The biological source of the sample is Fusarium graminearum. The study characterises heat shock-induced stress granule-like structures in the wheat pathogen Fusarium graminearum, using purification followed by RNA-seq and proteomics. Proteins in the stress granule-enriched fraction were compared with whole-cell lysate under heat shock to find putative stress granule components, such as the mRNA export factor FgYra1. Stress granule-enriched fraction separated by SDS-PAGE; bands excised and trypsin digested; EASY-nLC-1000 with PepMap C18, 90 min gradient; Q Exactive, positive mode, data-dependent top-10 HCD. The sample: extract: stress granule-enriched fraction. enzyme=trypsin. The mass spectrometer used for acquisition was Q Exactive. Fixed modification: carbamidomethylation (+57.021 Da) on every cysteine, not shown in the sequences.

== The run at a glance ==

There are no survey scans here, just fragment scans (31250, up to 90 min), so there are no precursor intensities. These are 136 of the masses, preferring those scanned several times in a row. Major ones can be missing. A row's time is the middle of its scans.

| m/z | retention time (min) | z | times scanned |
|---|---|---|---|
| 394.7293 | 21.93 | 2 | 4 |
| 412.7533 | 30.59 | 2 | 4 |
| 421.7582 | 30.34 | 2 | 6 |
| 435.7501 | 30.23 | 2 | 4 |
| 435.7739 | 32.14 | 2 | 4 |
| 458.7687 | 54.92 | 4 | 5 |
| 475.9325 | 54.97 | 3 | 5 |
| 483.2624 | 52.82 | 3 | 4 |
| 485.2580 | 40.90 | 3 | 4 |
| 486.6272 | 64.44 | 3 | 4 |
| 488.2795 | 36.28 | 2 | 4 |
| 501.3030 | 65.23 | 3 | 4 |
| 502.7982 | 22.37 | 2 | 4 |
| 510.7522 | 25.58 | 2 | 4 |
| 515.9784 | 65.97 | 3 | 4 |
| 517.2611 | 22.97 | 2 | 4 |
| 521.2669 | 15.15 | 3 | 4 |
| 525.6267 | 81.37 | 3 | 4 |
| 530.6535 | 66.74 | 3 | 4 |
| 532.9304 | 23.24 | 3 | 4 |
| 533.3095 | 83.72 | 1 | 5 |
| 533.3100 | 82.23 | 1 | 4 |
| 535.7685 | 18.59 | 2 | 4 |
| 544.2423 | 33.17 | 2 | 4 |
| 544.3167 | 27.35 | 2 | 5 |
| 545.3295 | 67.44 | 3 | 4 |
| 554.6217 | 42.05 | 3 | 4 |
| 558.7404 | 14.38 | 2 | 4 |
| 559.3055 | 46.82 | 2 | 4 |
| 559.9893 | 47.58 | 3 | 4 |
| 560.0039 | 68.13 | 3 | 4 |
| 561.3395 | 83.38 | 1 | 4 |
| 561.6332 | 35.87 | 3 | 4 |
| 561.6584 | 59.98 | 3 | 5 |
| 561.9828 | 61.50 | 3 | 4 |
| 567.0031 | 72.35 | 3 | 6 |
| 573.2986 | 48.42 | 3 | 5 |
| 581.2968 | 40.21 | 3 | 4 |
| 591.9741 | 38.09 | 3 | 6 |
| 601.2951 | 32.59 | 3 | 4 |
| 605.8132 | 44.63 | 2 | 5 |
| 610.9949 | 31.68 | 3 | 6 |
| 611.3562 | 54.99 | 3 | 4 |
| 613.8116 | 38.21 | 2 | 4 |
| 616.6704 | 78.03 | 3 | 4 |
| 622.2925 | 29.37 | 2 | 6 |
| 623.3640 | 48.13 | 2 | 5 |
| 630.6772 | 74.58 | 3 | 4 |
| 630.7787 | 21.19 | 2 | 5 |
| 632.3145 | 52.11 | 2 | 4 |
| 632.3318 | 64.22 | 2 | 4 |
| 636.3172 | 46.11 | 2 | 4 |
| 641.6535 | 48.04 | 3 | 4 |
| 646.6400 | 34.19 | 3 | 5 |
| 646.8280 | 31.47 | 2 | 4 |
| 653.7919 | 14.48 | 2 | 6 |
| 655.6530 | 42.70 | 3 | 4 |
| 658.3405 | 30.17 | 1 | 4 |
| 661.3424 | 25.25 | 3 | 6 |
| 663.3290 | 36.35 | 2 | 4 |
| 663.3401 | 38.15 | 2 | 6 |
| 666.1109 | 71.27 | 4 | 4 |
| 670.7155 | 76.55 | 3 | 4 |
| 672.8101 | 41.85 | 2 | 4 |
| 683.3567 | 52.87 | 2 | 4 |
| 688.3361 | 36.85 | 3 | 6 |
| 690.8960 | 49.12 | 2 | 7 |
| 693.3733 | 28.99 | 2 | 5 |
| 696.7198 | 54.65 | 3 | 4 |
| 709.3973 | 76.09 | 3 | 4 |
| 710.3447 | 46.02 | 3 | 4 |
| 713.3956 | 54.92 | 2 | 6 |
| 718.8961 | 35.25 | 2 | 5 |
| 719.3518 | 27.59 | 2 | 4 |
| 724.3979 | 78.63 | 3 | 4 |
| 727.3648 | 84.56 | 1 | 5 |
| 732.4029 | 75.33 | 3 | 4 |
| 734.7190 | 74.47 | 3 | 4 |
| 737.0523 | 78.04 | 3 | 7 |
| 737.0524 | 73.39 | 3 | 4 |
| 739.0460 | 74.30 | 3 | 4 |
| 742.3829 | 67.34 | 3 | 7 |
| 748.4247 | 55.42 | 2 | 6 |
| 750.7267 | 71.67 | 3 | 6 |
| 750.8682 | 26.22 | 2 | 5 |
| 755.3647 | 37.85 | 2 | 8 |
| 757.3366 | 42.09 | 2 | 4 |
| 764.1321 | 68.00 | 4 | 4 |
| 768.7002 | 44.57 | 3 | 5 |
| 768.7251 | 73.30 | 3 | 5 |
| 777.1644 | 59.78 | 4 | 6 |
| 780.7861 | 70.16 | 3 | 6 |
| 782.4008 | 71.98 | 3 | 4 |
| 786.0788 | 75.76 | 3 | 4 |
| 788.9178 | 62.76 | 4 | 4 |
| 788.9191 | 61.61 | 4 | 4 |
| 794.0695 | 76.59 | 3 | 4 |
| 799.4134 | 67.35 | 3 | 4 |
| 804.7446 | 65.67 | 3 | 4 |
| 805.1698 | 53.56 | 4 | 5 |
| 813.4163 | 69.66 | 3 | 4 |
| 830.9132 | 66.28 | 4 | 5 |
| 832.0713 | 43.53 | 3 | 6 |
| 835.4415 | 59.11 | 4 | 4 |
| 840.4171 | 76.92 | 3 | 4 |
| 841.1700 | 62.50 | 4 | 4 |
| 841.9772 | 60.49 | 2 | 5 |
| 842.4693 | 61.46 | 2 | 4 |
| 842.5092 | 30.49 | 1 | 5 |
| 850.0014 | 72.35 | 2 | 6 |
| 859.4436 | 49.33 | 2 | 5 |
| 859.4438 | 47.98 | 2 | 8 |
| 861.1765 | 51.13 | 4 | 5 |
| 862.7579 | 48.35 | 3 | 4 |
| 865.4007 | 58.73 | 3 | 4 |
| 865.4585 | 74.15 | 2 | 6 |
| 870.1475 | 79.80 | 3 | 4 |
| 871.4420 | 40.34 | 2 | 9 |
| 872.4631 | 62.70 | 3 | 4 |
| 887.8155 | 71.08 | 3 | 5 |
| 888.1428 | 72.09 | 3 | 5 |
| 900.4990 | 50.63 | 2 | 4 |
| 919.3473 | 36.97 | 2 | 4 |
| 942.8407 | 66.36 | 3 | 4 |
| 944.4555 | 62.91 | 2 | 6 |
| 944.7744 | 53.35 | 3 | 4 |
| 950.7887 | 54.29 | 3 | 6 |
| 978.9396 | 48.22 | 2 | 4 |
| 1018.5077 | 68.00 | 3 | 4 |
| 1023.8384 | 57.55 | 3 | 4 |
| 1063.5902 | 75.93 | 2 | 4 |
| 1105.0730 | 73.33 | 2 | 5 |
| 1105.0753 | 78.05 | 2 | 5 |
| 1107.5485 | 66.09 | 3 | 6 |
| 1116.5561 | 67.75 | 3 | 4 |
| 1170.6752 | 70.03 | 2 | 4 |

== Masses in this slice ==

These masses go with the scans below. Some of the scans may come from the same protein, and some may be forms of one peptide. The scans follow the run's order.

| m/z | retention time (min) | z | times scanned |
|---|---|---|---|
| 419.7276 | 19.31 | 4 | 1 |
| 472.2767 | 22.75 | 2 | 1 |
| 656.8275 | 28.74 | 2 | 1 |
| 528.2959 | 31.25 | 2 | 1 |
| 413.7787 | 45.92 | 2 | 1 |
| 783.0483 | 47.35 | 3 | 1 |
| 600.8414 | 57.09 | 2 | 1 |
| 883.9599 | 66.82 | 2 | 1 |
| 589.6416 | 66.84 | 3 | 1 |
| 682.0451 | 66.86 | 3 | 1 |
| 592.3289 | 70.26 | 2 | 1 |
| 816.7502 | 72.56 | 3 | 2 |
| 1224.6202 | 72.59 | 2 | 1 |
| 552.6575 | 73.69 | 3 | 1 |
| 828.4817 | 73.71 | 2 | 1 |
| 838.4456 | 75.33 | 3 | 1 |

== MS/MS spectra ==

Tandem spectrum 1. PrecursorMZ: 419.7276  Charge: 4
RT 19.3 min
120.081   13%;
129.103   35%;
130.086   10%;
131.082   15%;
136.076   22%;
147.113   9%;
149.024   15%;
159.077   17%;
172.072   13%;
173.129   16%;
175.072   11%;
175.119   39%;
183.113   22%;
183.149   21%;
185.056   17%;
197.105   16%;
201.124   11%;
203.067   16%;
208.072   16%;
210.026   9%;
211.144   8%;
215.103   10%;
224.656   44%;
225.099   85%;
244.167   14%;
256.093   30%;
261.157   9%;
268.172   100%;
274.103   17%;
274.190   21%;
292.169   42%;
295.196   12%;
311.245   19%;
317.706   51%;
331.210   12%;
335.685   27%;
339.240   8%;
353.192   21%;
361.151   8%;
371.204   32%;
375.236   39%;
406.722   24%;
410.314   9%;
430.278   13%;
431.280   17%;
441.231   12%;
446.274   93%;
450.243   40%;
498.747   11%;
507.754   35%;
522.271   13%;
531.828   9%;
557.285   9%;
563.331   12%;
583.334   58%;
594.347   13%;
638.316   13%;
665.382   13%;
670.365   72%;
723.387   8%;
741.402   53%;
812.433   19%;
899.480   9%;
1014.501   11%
Proposed peptide: SHKPIVDSAASHASLR (99%)
Annotation: {"y1": 175.119, "y3": 375.236, "y4": 446.274, "y5": 583.334, "y5^2": 292.169, "y6": 670.365, "y6^2": 335.685, "y7": 741.402, "y7^2": 371.204, "y8": 812.433, "y8^2": 406.722, "y9": 899.480, "y10": 1014.501, "y10^2": 507.754, "y11^2": 557.285, "b2": 225.099, "b3": 353.192, "b4": 450.243, "b5": 563.331, "y7-H2O": 723.387, "y9-H2O^2": 441.231, "y10-H2O^2": 498.747, "a2": 197.105, "int(SA-CO)": 131.082, "int(SA)": 159.077, "int(SL-CO)": 173.129, "int(DS-CO)": 175.072, "int(SL-H2O)": 183.113, "int(PI-CO)": 183.149, "int(DS-H2O)": 185.056, "int(SL)": 201.124, "int(DS)": 203.067, "int(PI)": 211.144, "int(VD)": 215.103, "int(DSA-H2O)": 256.093, "int(DSA)": 274.103, "int(KPI)": 339.240}

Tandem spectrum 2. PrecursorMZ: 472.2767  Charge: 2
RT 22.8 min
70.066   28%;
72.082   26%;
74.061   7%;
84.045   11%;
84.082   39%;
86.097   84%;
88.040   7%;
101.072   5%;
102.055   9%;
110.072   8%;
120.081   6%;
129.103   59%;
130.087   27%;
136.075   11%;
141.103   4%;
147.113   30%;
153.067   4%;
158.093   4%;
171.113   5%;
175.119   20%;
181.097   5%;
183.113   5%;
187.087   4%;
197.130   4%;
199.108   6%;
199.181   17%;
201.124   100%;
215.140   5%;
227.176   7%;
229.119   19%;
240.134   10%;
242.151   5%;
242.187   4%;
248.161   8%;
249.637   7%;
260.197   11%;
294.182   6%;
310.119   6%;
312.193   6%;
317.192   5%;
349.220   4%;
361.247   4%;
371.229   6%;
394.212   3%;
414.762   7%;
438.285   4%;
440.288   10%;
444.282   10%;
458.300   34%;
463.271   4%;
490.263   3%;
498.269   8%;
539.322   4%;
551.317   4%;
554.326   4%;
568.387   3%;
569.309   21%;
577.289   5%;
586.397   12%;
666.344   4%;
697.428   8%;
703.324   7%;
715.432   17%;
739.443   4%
Proposed peptide: DLEKPTLK (99%)
Annotation: {"y1": 147.113, "y2": 260.197, "y3": 361.247, "y4": 458.300, "y5": 586.397, "y6": 715.432, "y7^2": 414.762, "b2": 229.119, "y1-H2O": 129.103, "y1-NH3": 130.087, "y2-H2O": 242.187, "y4-H2O": 440.288, "y5-H2O": 568.387, "y6-H2O": 697.428, "y6-H2O^2": 349.220, "b6-H2O": 666.344, "a1": 88.040, "a2": 201.124, "precursor-H2O^2": 463.271, "int(PT-CO)": 171.113, "int(PT-H2O)": 181.097, "int(TL-H2O)": 197.130, "int(PT)": 199.108, "int(TL)": 215.140, "int(PTL-H2O)": 294.182, "int(PTL)": 312.193, "int(LEK)": 371.229, "immonium P": 70.066, "immonium T": 74.061, "immonium E-H2O": 84.045, "immonium K-NH3": 84.082, "immonium L/I": 86.097, "immonium E": 102.055}

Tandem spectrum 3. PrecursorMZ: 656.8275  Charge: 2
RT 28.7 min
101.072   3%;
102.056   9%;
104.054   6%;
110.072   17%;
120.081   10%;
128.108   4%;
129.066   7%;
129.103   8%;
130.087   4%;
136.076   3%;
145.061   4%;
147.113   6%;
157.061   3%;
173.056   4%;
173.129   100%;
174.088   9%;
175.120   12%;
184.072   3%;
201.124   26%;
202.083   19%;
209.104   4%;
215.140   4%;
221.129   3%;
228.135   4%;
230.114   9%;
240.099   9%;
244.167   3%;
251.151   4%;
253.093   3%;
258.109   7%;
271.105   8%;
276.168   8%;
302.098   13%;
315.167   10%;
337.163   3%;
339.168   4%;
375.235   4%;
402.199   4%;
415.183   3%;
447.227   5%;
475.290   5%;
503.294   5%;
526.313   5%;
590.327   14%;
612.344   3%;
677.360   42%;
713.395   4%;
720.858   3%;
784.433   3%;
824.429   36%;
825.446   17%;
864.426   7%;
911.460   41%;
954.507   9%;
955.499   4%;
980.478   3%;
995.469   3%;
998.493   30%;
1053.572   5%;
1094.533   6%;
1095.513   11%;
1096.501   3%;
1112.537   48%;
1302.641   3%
Proposed peptide: SINSSFSSQVTR (99%)
Annotation: {"y1": 175.120, "y2": 276.168, "y3": 375.235, "y4": 503.294, "y5": 590.327, "y6": 677.360, "y7": 824.429, "y8": 911.460, "y9": 998.493, "y10": 1112.537, "b2": 201.124, "b3": 315.167, "b4": 402.199, "y8-H2O^2": 447.227, "y9-H2O": 980.478, "y10-H2O": 1094.533, "y10-NH3": 1095.513, "a2": 173.129, "int(NS-CO)": 174.088, "int(NS-H2O)": 184.072, "int(NS)": 202.083, "int(IN)": 228.135, "immonium Q": 101.072, "immonium F": 120.081}

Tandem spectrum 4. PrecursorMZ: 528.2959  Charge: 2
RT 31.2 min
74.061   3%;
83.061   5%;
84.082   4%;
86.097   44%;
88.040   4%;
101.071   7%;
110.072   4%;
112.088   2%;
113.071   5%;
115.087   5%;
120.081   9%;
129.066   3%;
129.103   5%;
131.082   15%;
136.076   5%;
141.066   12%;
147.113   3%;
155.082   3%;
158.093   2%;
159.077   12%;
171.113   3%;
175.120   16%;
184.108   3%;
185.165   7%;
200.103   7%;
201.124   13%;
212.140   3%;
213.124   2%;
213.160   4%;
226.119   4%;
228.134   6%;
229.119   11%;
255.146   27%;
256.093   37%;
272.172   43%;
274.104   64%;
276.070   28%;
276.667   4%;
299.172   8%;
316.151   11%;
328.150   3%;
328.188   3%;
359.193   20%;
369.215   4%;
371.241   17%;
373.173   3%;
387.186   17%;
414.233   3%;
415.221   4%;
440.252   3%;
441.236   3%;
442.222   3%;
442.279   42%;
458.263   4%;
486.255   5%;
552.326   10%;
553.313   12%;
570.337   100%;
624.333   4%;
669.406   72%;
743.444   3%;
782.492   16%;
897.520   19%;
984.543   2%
Proposed peptide: ASDLVQAVPR (99%)
Annotation: {"y1": 175.120, "y2": 272.172, "y3": 371.241, "y4": 442.279, "y5": 570.337, "y6": 669.406, "y7": 782.492, "y8": 897.520, "y9": 984.543, "b2": 159.077, "b3": 274.104, "b4": 387.186, "b5": 486.255, "y1-NH3": 158.093, "y2-NH3": 255.146, "y5-NH3": 553.313, "b2-H2O": 141.066, "b3-H2O": 256.093, "a2": 131.082, "a4": 359.193, "a5": 458.263, "int(AV)": 171.113, "int(LV-CO)": 185.165, "int(QA)": 200.103, "int(DL-CO)": 201.124, "int(LV)": 213.160, "int(VQ)": 228.134, "int(DL)": 229.119, "int(VQA)": 299.172, "int(SDL)": 316.151, "int(DLV)": 328.188, "int(SDLV)": 415.221, "immonium L/I": 86.097, "immonium D": 88.040, "immonium Q": 101.071, "immonium R-NH3": 112.088}

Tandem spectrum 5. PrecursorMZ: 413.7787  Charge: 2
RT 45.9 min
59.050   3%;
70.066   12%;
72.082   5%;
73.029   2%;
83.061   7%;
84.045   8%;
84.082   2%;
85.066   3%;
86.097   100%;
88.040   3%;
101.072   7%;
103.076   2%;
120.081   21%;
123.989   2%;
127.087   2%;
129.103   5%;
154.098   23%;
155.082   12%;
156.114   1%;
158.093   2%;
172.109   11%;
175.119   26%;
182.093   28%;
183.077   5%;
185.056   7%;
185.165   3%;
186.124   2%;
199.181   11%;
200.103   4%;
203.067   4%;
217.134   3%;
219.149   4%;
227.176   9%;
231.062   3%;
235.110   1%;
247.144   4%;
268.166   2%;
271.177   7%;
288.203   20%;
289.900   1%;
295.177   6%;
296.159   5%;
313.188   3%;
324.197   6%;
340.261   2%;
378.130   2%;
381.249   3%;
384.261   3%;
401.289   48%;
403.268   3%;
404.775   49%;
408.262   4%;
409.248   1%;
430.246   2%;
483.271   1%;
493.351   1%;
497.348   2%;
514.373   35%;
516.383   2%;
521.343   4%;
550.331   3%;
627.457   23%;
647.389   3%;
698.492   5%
Proposed peptide: QALLLLR (99%)
Annotation: {"y1": 175.119, "y2": 288.203, "y3": 401.289, "y4": 514.373, "y5": 627.457, "y6": 698.492, "b2": 200.103, "b3": 313.188, "y1-NH3": 158.093, "y2-NH3": 271.177, "y3-NH3": 384.261, "y4-NH3": 497.348, "b2-H2O": 182.093, "b2-NH3": 183.077, "b3-H2O": 295.177, "b3-NH3": 296.159, "b4-H2O": 408.262, "b4-NH3": 409.248, "b5-H2O": 521.343, "a1": 101.072, "a2": 172.109, "precursor-H2O^2": 404.775, "int(LL-CO)": 199.181, "int(LL)": 227.176, "int(LLL)": 340.261, "immonium Q-NH3": 84.045, "immonium L/I": 86.097}

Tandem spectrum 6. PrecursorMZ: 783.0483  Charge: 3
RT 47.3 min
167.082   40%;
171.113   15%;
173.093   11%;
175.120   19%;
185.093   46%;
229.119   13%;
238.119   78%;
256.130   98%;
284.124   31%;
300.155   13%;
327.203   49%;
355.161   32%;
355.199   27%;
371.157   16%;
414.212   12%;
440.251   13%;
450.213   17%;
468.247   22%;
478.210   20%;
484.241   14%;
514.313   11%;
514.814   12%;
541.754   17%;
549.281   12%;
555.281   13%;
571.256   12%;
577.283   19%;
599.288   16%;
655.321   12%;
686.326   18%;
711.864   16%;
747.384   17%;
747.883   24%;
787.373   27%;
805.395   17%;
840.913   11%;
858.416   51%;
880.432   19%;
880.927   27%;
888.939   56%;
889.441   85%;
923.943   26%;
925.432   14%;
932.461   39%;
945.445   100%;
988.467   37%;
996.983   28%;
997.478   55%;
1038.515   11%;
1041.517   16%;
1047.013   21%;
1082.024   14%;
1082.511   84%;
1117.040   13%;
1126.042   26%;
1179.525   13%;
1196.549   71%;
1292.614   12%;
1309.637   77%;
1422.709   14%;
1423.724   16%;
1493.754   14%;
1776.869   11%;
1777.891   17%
Proposed peptide: PSAVESPADAILNHSATSYNFR (99%)
Annotation: {"y1": 175.120, "y4": 599.288, "y4^2": 300.155, "y5": 686.326, "y6": 787.373, "y7": 858.416, "y8": 945.445, "y9": 1082.511, "y9^2": 541.754, "y10": 1196.549, "y11": 1309.637, "y11^2": 655.321, "y12": 1422.709, "y12^2": 711.864, "y13": 1493.754, "y13^2": 747.384, "y16": 1776.869, "y16^2": 888.939, "y17^2": 932.461, "y18^2": 996.983, "y20^2": 1082.024, "b2": 185.093, "b3": 256.130, "b4": 355.199, "b5": 484.241, "b10": 925.432, "b11": 1038.515, "y10-NH3": 1179.525, "y11-NH3": 1292.614, "y16-NH3^2": 880.432, "y17-NH3^2": 923.943, "y18-NH3^2": 988.467, "y21-NH3^2": 1117.040, "b2-H2O": 167.082, "b3-H2O": 238.119, "a4": 327.203, "int(AV)": 171.113, "int(AT)": 173.093, "int(VE)": 229.119, "int(PAD)": 284.124, "int(PADA)": 355.161, "int(SPAD)": 371.157, "int(PADAI)": 468.247, "y13^2 13C": 747.883, "y16-NH3^2 13C": 880.927, "y16^2 13C": 889.441, "y18^2 13C": 997.478, "y12 13C": 1423.724}

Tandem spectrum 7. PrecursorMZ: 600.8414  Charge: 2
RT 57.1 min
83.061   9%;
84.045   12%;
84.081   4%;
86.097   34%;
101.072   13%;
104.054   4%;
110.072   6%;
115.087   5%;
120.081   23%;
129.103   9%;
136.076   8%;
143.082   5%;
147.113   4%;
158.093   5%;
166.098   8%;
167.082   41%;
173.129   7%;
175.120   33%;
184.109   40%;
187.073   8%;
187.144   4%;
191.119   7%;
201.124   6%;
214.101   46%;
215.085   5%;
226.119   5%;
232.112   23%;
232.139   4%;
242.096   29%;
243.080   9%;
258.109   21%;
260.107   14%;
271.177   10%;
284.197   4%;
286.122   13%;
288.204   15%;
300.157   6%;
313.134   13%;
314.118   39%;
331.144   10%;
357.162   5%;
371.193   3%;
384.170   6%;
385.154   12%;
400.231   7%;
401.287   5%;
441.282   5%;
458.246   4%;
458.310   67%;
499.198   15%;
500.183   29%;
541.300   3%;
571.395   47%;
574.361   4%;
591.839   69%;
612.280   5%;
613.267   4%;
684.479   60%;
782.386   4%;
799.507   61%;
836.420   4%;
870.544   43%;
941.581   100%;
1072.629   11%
Proposed peptide: QMAADLIGILR (99%)
Annotation: {"y1": 175.120, "y2": 288.204, "y3": 401.287, "y4": 458.310, "y5": 571.395, "y6": 684.479, "y7": 799.507, "y8": 870.544, "y9": 941.581, "y10": 1072.629, "b2": 260.107, "b3": 331.144, "y1-NH3": 158.093, "y2-NH3": 271.177, "y4-NH3": 441.282, "b2-H2O": 242.096, "b2-NH3": 243.080, "b3-H2O": 313.134, "b3-NH3": 314.118, "b4-H2O": 384.170, "b4-NH3": 385.154, "b5-H2O": 499.198, "b5-NH3": 500.183, "b6-H2O": 612.280, "b6-NH3": 613.267, "b8-H2O": 782.386, "a1": 101.072, "a2": 232.112, "precursor-H2O^2": 591.839, "int(AA-CO)": 115.087, "int(AA)": 143.082, "int(AD)": 187.073, "int(AAD)": 258.109, "int(LIG)": 284.197, "int(ADL)": 300.157, "int(AADL)": 371.193, "immonium Q-NH3": 84.045, "immonium L/I": 86.097, "immonium M": 104.054}

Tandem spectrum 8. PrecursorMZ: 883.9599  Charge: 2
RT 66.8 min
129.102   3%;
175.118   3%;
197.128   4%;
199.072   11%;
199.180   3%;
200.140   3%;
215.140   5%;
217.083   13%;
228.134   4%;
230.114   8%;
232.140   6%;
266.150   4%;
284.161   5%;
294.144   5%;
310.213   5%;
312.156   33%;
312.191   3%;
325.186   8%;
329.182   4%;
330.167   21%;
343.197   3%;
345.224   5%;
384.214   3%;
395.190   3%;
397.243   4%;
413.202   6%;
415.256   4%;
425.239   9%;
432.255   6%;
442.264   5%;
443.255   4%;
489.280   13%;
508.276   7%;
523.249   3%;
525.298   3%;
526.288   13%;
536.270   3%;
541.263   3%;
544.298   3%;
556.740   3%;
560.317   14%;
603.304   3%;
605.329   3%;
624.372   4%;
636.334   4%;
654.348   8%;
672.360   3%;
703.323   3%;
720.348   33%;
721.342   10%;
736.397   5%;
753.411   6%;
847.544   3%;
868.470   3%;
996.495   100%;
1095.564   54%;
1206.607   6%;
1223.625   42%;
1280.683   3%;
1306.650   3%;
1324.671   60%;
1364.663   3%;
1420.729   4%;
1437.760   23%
Proposed peptide: ESILTQVLYCAGSLGR (99%)
Annotation: {"y1": 175.118, "y2": 232.140, "y3": 345.224, "y4": 432.255, "y5": 489.280, "y6": 560.317, "y7": 720.348, "y9": 996.495, "y10": 1095.564, "y11": 1223.625, "y12": 1324.671, "y13": 1437.760, "b2": 217.083, "b3": 330.167, "b4": 443.255, "b5": 544.298, "b6": 672.360, "y7-NH3": 703.323, "y11-NH3": 1206.607, "y11-H2O^2": 603.304, "y12-H2O": 1306.650, "y13-NH3": 1420.729, "b2-H2O": 199.072, "b3-H2O": 312.156, "b4-H2O": 425.239, "b5-H2O": 526.288, "b6-H2O": 654.348, "b7-H2O": 753.411, "a4": 415.256, "int(LT-H2O)": 197.128, "int(QV-CO)": 200.140, "int(LT)": 215.140, "int(QV)": 228.134, "int(TQ)": 230.114, "int(LTQ-H2O)": 325.186, "int(TQV)": 329.182, "int(LTQ)": 343.197, "int(LTQV)": 442.264}

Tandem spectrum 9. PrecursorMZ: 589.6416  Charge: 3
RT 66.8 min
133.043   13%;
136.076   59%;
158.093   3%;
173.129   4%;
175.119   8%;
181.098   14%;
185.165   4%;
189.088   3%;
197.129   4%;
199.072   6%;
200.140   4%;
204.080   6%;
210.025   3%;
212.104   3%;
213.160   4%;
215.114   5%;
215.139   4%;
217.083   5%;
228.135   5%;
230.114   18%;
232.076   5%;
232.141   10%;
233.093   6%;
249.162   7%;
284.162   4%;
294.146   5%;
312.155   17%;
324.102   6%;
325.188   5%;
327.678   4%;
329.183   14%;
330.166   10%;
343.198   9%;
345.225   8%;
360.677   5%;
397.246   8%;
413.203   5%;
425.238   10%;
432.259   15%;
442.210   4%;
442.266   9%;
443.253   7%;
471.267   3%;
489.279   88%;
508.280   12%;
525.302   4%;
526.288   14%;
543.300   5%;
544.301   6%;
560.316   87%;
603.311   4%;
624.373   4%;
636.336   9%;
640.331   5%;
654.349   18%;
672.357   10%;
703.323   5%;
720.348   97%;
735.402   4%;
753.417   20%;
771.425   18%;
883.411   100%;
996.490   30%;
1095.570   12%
Same neutral mass as scan 8, in a different charge state and at about the same time. Recurring here: scan 8's y2, y3, y4, y5, y6, y7, y9 and y10.
Proposed peptide: ESILTQVLYCAGSLGR (99%)
Annotation: {"y1": 175.119, "y2": 232.141, "y3": 345.225, "y4": 432.259, "y5": 489.279, "y6": 560.316, "y7": 720.348, "y7^2": 360.677, "y8": 883.411, "y8^2": 442.210, "y9": 996.490, "y10": 1095.570, "b2": 217.083, "b3": 330.166, "b4": 443.253, "b5": 544.301, "b6": 672.357, "b7": 771.425, "y1-NH3": 158.093, "y2-NH3": 215.114, "y5-H2O": 471.267, "y7-NH3": 703.323, "y11-H2O^2": 603.311, "b2-H2O": 199.072, "b3-H2O": 312.155, "b4-H2O": 425.238, "b5-H2O": 526.288, "b6-H2O": 654.349, "b7-H2O": 753.417, "a2": 189.088, "int(VL-CO)": 185.165, "int(LT-H2O)": 197.129, "int(QV-CO)": 200.140, "int(CA-CO)": 204.080, "int(TQ-H2O)": 212.104, "int(VL)": 213.160, "int(LT)": 215.139, "int(QV)": 228.135, "int(TQ)": 230.114, "int(CA)": 232.076, "int(YC)": 324.102, "int(LTQ-H2O)": 325.188, "int(TQV)": 329.183, "int(LTQ)": 343.198, "int(LTQV)": 442.266, "immonium C(cam)": 133.043, "immonium Y": 136.076}

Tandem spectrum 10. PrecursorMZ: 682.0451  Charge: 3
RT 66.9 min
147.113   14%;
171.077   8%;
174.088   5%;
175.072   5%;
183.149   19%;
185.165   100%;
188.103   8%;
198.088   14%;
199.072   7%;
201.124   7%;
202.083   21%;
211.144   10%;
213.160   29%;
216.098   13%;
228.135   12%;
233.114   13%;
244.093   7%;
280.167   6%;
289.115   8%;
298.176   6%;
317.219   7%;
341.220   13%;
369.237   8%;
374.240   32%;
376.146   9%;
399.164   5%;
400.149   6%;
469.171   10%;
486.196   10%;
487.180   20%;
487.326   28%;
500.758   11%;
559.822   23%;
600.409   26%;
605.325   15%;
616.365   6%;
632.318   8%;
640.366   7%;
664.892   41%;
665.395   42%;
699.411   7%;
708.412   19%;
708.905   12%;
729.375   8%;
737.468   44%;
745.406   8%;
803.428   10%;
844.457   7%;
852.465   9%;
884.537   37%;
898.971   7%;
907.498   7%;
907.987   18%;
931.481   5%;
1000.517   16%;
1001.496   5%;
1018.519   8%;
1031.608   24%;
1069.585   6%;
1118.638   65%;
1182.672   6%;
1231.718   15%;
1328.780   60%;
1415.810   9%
Proposed peptide: LVQSSNSPISFFHLLGGLK (99%)
Annotation: {"y1": 147.113, "y3": 317.219, "y4": 374.240, "y5": 487.326, "y6": 600.409, "y7": 737.468, "y7^2": 369.237, "y8": 884.537, "y9": 1031.608, "y10": 1118.638, "y10^2": 559.822, "y11": 1231.718, "y11^2": 616.365, "y12": 1328.780, "y12^2": 664.892, "y13": 1415.810, "y13^2": 708.412, "y16^2": 852.465, "b2": 213.160, "b3": 341.220, "a2": 185.165, "int(SN-CO)": 174.088, "int(SS)": 175.072, "int(PI-CO)": 183.149, "int(QS-CO)": 188.103, "int(QS-H2O)": 198.088, "int(IS)": 201.124, "int(SN)": 202.083, "int(PI)": 211.144, "int(QS)": 216.098, "int(VQ)": 228.135, "int(SPI-H2O)": 280.167, "int(SSN)": 289.115, "int(SPI)": 298.176, "int(SSNS)": 376.146, "int(PISFFH)": 729.375, "y12^2 13C": 665.395}

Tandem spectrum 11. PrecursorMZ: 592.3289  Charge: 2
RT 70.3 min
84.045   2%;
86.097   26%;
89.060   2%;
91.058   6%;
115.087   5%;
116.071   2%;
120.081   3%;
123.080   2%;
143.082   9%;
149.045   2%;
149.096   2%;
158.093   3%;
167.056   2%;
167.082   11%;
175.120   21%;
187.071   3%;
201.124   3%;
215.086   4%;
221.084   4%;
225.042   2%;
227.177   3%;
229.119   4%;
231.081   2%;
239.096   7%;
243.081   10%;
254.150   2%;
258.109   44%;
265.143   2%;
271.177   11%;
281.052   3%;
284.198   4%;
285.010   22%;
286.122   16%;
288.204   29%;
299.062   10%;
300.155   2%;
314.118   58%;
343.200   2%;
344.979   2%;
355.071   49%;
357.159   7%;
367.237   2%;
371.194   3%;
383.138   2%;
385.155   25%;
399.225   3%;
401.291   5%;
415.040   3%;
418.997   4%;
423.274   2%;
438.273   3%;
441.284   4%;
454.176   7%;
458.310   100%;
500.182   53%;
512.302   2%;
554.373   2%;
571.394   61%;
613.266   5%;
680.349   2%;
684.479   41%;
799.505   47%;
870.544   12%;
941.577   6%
Against scan 7, this peptide measures about 17.03 Da lighter. The peaks in common include that scan's y2, y3, y4, y5, y6, y7, y8 and y9. Shifted by that mass: that scan's b2 to 243.081, b3 to 314.118.
Proposed peptide: [-17.0265]-QMAADLIGILR (99%)
Annotation: {"y1": 175.120, "y2": 288.204, "y3": 401.291, "y4": 458.310, "y5": 571.394, "y6": 684.479, "y7": 799.505, "y8": 870.544, "y9": 941.577, "b2": 243.081, "b3": 314.118, "b4": 385.155, "b5": 500.182, "b6": 613.266, "y1-NH3": 158.093, "y2-NH3": 271.177, "y4-NH3": 441.284, "y5-NH3": 554.373, "a1": 84.045, "a2": 215.086, "a3": 286.122, "a4": 357.159, "int(AA-CO)": 115.087, "int(AA)": 143.082, "int(AD)": 187.071, "int(DL-CO)": 201.124, "int(LI)": 227.177, "int(DL)": 229.119, "int(AAD)": 258.109, "int(LIG)": 284.198, "int(ADL)": 300.155, "int(AADL)": 371.194, "int(DLIG)": 399.225, "immonium L/I": 86.097}

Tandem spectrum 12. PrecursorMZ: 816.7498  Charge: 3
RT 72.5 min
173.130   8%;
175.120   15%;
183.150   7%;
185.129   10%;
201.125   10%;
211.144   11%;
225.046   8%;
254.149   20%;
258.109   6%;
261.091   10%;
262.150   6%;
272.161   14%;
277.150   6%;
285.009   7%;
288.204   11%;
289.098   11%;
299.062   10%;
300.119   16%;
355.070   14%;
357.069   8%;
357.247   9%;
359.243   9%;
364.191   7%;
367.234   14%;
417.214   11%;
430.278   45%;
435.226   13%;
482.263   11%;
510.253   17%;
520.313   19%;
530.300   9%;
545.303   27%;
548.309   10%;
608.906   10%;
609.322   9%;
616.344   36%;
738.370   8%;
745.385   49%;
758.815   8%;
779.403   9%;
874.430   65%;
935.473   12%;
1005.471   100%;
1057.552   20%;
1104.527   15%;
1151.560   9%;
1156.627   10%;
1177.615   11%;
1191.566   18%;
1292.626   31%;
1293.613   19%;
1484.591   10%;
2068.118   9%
Proposed peptide: LASLYPDSPLVTSVMEEADAAIR (99%)
Annotation: {"y1": 175.120, "y2": 288.204, "y3": 359.243, "y4": 430.278, "y5": 545.303, "y6": 616.344, "y7": 745.385, "y8": 874.430, "y9": 1005.471, "y10": 1104.527, "y11": 1191.566, "y12": 1292.626, "b2": 185.129, "b3": 272.161, "b5": 548.309, "b10": 1057.552, "b11": 1156.627, "y7-H2O^2": 364.191, "b3-H2O": 254.149, "b4-H2O": 367.234, "b5-H2O": 530.300, "a5": 520.313, "int(SL-CO)": 173.130, "int(PL-CO)": 183.150, "int(SL)": 201.125, "int(PL)": 211.144, "int(ADA)": 258.109, "int(ME)": 261.091, "int(PDS)": 300.119, "int(ASLY)": 435.226, "int(PDSPLV)": 609.322}

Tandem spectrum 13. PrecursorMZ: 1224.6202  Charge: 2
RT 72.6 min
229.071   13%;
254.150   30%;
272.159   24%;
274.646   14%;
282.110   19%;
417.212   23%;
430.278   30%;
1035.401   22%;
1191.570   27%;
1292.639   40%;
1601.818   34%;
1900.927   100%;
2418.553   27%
The same neutral mass as scan 12, at another charge and at about the same time. Shared peaks include that scan's b3, y4 and y11.
Proposed peptide: LASLYPDSPLVTSVMEEADAAIR (90%)
Annotation: {"y4": 430.278, "y11": 1191.570, "y15": 1601.818, "y18": 1900.927, "b3": 272.159, "b3-H2O": 254.150}

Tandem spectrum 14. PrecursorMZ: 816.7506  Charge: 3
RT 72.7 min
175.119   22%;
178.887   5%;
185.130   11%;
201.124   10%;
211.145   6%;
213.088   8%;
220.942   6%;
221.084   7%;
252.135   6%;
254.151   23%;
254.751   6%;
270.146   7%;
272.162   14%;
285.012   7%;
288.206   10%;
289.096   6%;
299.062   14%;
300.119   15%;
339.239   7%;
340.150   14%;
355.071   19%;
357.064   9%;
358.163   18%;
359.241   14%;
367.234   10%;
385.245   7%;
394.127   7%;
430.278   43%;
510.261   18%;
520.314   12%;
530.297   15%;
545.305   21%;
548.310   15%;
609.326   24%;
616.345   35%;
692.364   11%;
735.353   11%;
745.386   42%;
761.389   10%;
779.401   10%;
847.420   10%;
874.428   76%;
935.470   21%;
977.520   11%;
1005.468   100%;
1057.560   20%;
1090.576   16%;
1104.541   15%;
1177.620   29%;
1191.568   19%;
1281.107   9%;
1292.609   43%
Same precursor as scan 12 and at about the same time. The peaks in common include that scan's y5, y6, y7, y8, y9, y10, y11 and y12.
Proposed peptide: LASLYPDSPLVTSVMEEADAAIR (99%)
Annotation: {"y1": 175.119, "y2": 288.206, "y3": 359.241, "y4": 430.278, "y5": 545.305, "y6": 616.345, "y7": 745.386, "y8": 874.428, "y9": 1005.468, "y10": 1104.541, "y11": 1191.568, "y12": 1292.609, "b2": 185.130, "b3": 272.162, "b4": 385.245, "b5": 548.310, "b8": 847.420, "b10": 1057.560, "b3-H2O": 254.151, "b4-H2O": 367.234, "b5-H2O": 530.297, "a5": 520.314, "int(SL)": 201.124, "int(PL)": 211.145, "int(PD)": 213.088, "int(PDS)": 300.119, "int(PDSPL)": 510.261, "int(PDSPLV)": 609.326}

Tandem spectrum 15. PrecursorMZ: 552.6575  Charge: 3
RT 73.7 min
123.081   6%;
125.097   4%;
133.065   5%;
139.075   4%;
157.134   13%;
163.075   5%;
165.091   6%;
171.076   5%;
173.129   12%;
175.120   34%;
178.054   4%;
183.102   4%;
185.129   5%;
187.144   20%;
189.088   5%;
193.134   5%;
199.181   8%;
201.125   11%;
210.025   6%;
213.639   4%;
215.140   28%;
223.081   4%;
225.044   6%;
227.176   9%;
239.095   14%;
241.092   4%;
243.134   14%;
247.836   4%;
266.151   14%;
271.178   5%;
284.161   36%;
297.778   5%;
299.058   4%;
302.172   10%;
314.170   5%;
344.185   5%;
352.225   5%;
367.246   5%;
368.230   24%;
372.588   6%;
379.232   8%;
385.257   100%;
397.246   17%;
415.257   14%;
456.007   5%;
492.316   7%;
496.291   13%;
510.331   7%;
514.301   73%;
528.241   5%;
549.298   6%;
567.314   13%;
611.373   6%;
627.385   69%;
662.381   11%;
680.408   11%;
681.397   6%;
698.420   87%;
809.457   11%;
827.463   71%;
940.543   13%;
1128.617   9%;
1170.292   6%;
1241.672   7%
Proposed peptide: LSTLLSTLEALEPLR (99%)
Annotation: {"y1": 175.120, "y3": 385.257, "y3^2": 193.134, "y4": 514.301, "y5": 627.385, "y6": 698.420, "y7": 827.463, "y8": 940.543, "y10": 1128.617, "b2": 201.125, "b3": 302.172, "b4": 415.257, "y2-NH3": 271.178, "y3-H2O": 367.246, "y3-NH3": 368.230, "y4-H2O": 496.291, "y6-H2O": 680.408, "y6-NH3": 681.397, "y7-H2O": 809.457, "b3-H2O": 284.161, "b4-H2O": 397.246, "b5-H2O": 510.331, "a2": 173.129, "int(AL-CO)": 157.134, "int(ST-H2O)": 171.076, "int(AL)": 185.129, "int(TL-CO)": 187.144, "int(ST)": 189.088, "int(LL-CO)": 199.181, "int(TL)": 215.140, "int(LL)": 227.176, "int(LE)": 243.134, "int(LEA)": 314.170, "int(TLE)": 344.185}

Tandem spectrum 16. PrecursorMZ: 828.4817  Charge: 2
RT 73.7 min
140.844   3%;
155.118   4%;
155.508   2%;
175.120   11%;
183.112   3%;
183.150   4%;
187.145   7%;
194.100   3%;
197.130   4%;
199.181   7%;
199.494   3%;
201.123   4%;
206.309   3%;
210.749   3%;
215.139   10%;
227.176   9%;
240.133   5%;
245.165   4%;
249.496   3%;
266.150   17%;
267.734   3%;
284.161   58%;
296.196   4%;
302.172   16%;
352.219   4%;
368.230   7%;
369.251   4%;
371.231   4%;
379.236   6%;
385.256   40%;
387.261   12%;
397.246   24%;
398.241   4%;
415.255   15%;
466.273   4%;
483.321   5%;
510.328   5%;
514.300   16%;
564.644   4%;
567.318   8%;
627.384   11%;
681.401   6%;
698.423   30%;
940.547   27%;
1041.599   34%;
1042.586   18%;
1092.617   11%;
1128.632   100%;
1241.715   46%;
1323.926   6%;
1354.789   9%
The same neutral mass as scan 15, in a different charge state and at about the same time. Shared peaks include that scan's b4, y1, y3, y4, y5, y6, y8 and y10.
Proposed peptide: LSTLLSTLEALEPLR (99%)
Annotation: {"y1": 175.120, "y3": 385.256, "y4": 514.300, "y5": 627.384, "y6": 698.423, "y8": 940.547, "y9": 1041.599, "y10": 1128.632, "y11": 1241.715, "y12": 1354.789, "b2": 201.123, "b3": 302.172, "b4": 415.255, "y3-NH3": 368.230, "y6-NH3": 681.401, "b2-H2O": 183.112, "b3-H2O": 284.161, "b4-H2O": 397.246, "b5-H2O": 510.328, "a4": 387.261, "int(TL-CO)": 187.145, "int(TL-H2O)": 197.130, "int(LL-CO)": 199.181, "int(TL)": 215.139, "int(LL)": 227.176}

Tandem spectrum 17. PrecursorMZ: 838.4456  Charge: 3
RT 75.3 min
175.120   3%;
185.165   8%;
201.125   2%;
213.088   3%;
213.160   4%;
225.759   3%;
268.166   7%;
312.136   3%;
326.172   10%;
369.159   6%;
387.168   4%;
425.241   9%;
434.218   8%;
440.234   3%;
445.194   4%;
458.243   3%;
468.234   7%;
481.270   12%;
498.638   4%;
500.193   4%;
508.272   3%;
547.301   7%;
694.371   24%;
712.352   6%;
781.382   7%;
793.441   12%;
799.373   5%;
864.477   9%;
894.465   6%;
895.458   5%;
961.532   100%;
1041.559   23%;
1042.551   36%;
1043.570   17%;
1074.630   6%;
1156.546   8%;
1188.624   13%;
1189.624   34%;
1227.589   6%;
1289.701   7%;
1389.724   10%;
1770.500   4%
Proposed peptide: IVPDLVTDASIEDALPAVFLVCR (99%)
Annotation: {"y1": 175.120, "y3": 434.218, "y4": 547.301, "y5": 694.371, "y6": 793.441, "y7": 864.477, "y8": 961.532, "y8^2": 481.270, "y12": 1389.724, "b2": 213.160, "b4": 425.241, "a2": 185.165, "int(VT)": 201.125, "int(PD)": 213.088, "int(PAV)": 268.166, "int(PDL)": 326.172, "int(SIED)": 445.194}

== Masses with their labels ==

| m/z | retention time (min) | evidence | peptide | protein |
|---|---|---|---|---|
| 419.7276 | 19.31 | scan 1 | SHKPIVDSAASHASLR | Conserved oligomeric Golgi complex subunit 8 (I1RCQ0) |
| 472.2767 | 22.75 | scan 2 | DLEKPTLK | YTH1 |
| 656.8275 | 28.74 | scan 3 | SINSSFSSQVTR | Conserved oligomeric Golgi complex subunit 8 (I1RCQ0) |
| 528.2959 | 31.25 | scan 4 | ASDLVQAVPR | Conserved oligomeric Golgi complex subunit 8 (I1RCQ0) |
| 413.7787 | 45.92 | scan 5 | QALLLLR | Conserved oligomeric Golgi complex subunit 8 (I1RCQ0) |
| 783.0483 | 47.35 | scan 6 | PSAVESPADAILNHSATSYNFR | YTH1 |
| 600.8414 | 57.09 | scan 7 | QMAADLIGILR | Conserved oligomeric Golgi complex subunit 8 (I1RCQ0) |
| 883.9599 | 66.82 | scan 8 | ESILTQVLYCAGSLGR | Conserved oligomeric Golgi complex subunit 8 (I1RCQ0) |
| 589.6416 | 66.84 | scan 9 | ESILTQVLYCAGSLGR | Conserved oligomeric Golgi complex subunit 8 (I1RCQ0) |
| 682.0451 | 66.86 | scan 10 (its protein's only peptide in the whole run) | LVQSSNSPISFFHLLGGLK | 5'-deoxynucleotidase (A0A9N8NHM5) (rests on one peptide) |
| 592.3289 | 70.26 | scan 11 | [-17.0265]-QMAADLIGILR | Conserved oligomeric Golgi complex subunit 8 (I1RCQ0) |
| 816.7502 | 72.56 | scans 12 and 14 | LASLYPDSPLVTSVMEEADAAIR | Conserved oligomeric Golgi complex subunit 8 (I1RCQ0) |
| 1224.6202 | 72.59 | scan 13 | LASLYPDSPLVTSVMEEADAAIR | Conserved oligomeric Golgi complex subunit 8 (I1RCQ0) |
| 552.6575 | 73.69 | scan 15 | LSTLLSTLEALEPLR | Conserved oligomeric Golgi complex subunit 8 (I1RCQ0) |
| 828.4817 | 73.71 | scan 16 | LSTLLSTLEALEPLR | Conserved oligomeric Golgi complex subunit 8 (I1RCQ0) |
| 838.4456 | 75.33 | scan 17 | IVPDLVTDASIEDALPAVFLVCR | Conserved oligomeric Golgi complex subunit 8 (I1RCQ0) |

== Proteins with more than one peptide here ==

- Scans 1, 3, 4, 5, 7, 8, 9, 11, 12, 13, 14, 15, 16 and 17: 9 peptides of Conserved oligomeric Golgi complex subunit 8 (FG01374.1, I1RCQ0, Gibberella zeae). These scans cover residues 60-75, 85-94, 120-126, 165-198, 217-254, 301-312 and 353-368 of its 426 residues.
- Scans 2 and 6: 2 peptides of mRNA 3'-end-processing protein YTH1 (YTH1, Q4IPA4, Gibberella zeae). These scans cover residues 2-23 and 185-192 of its 255 residues.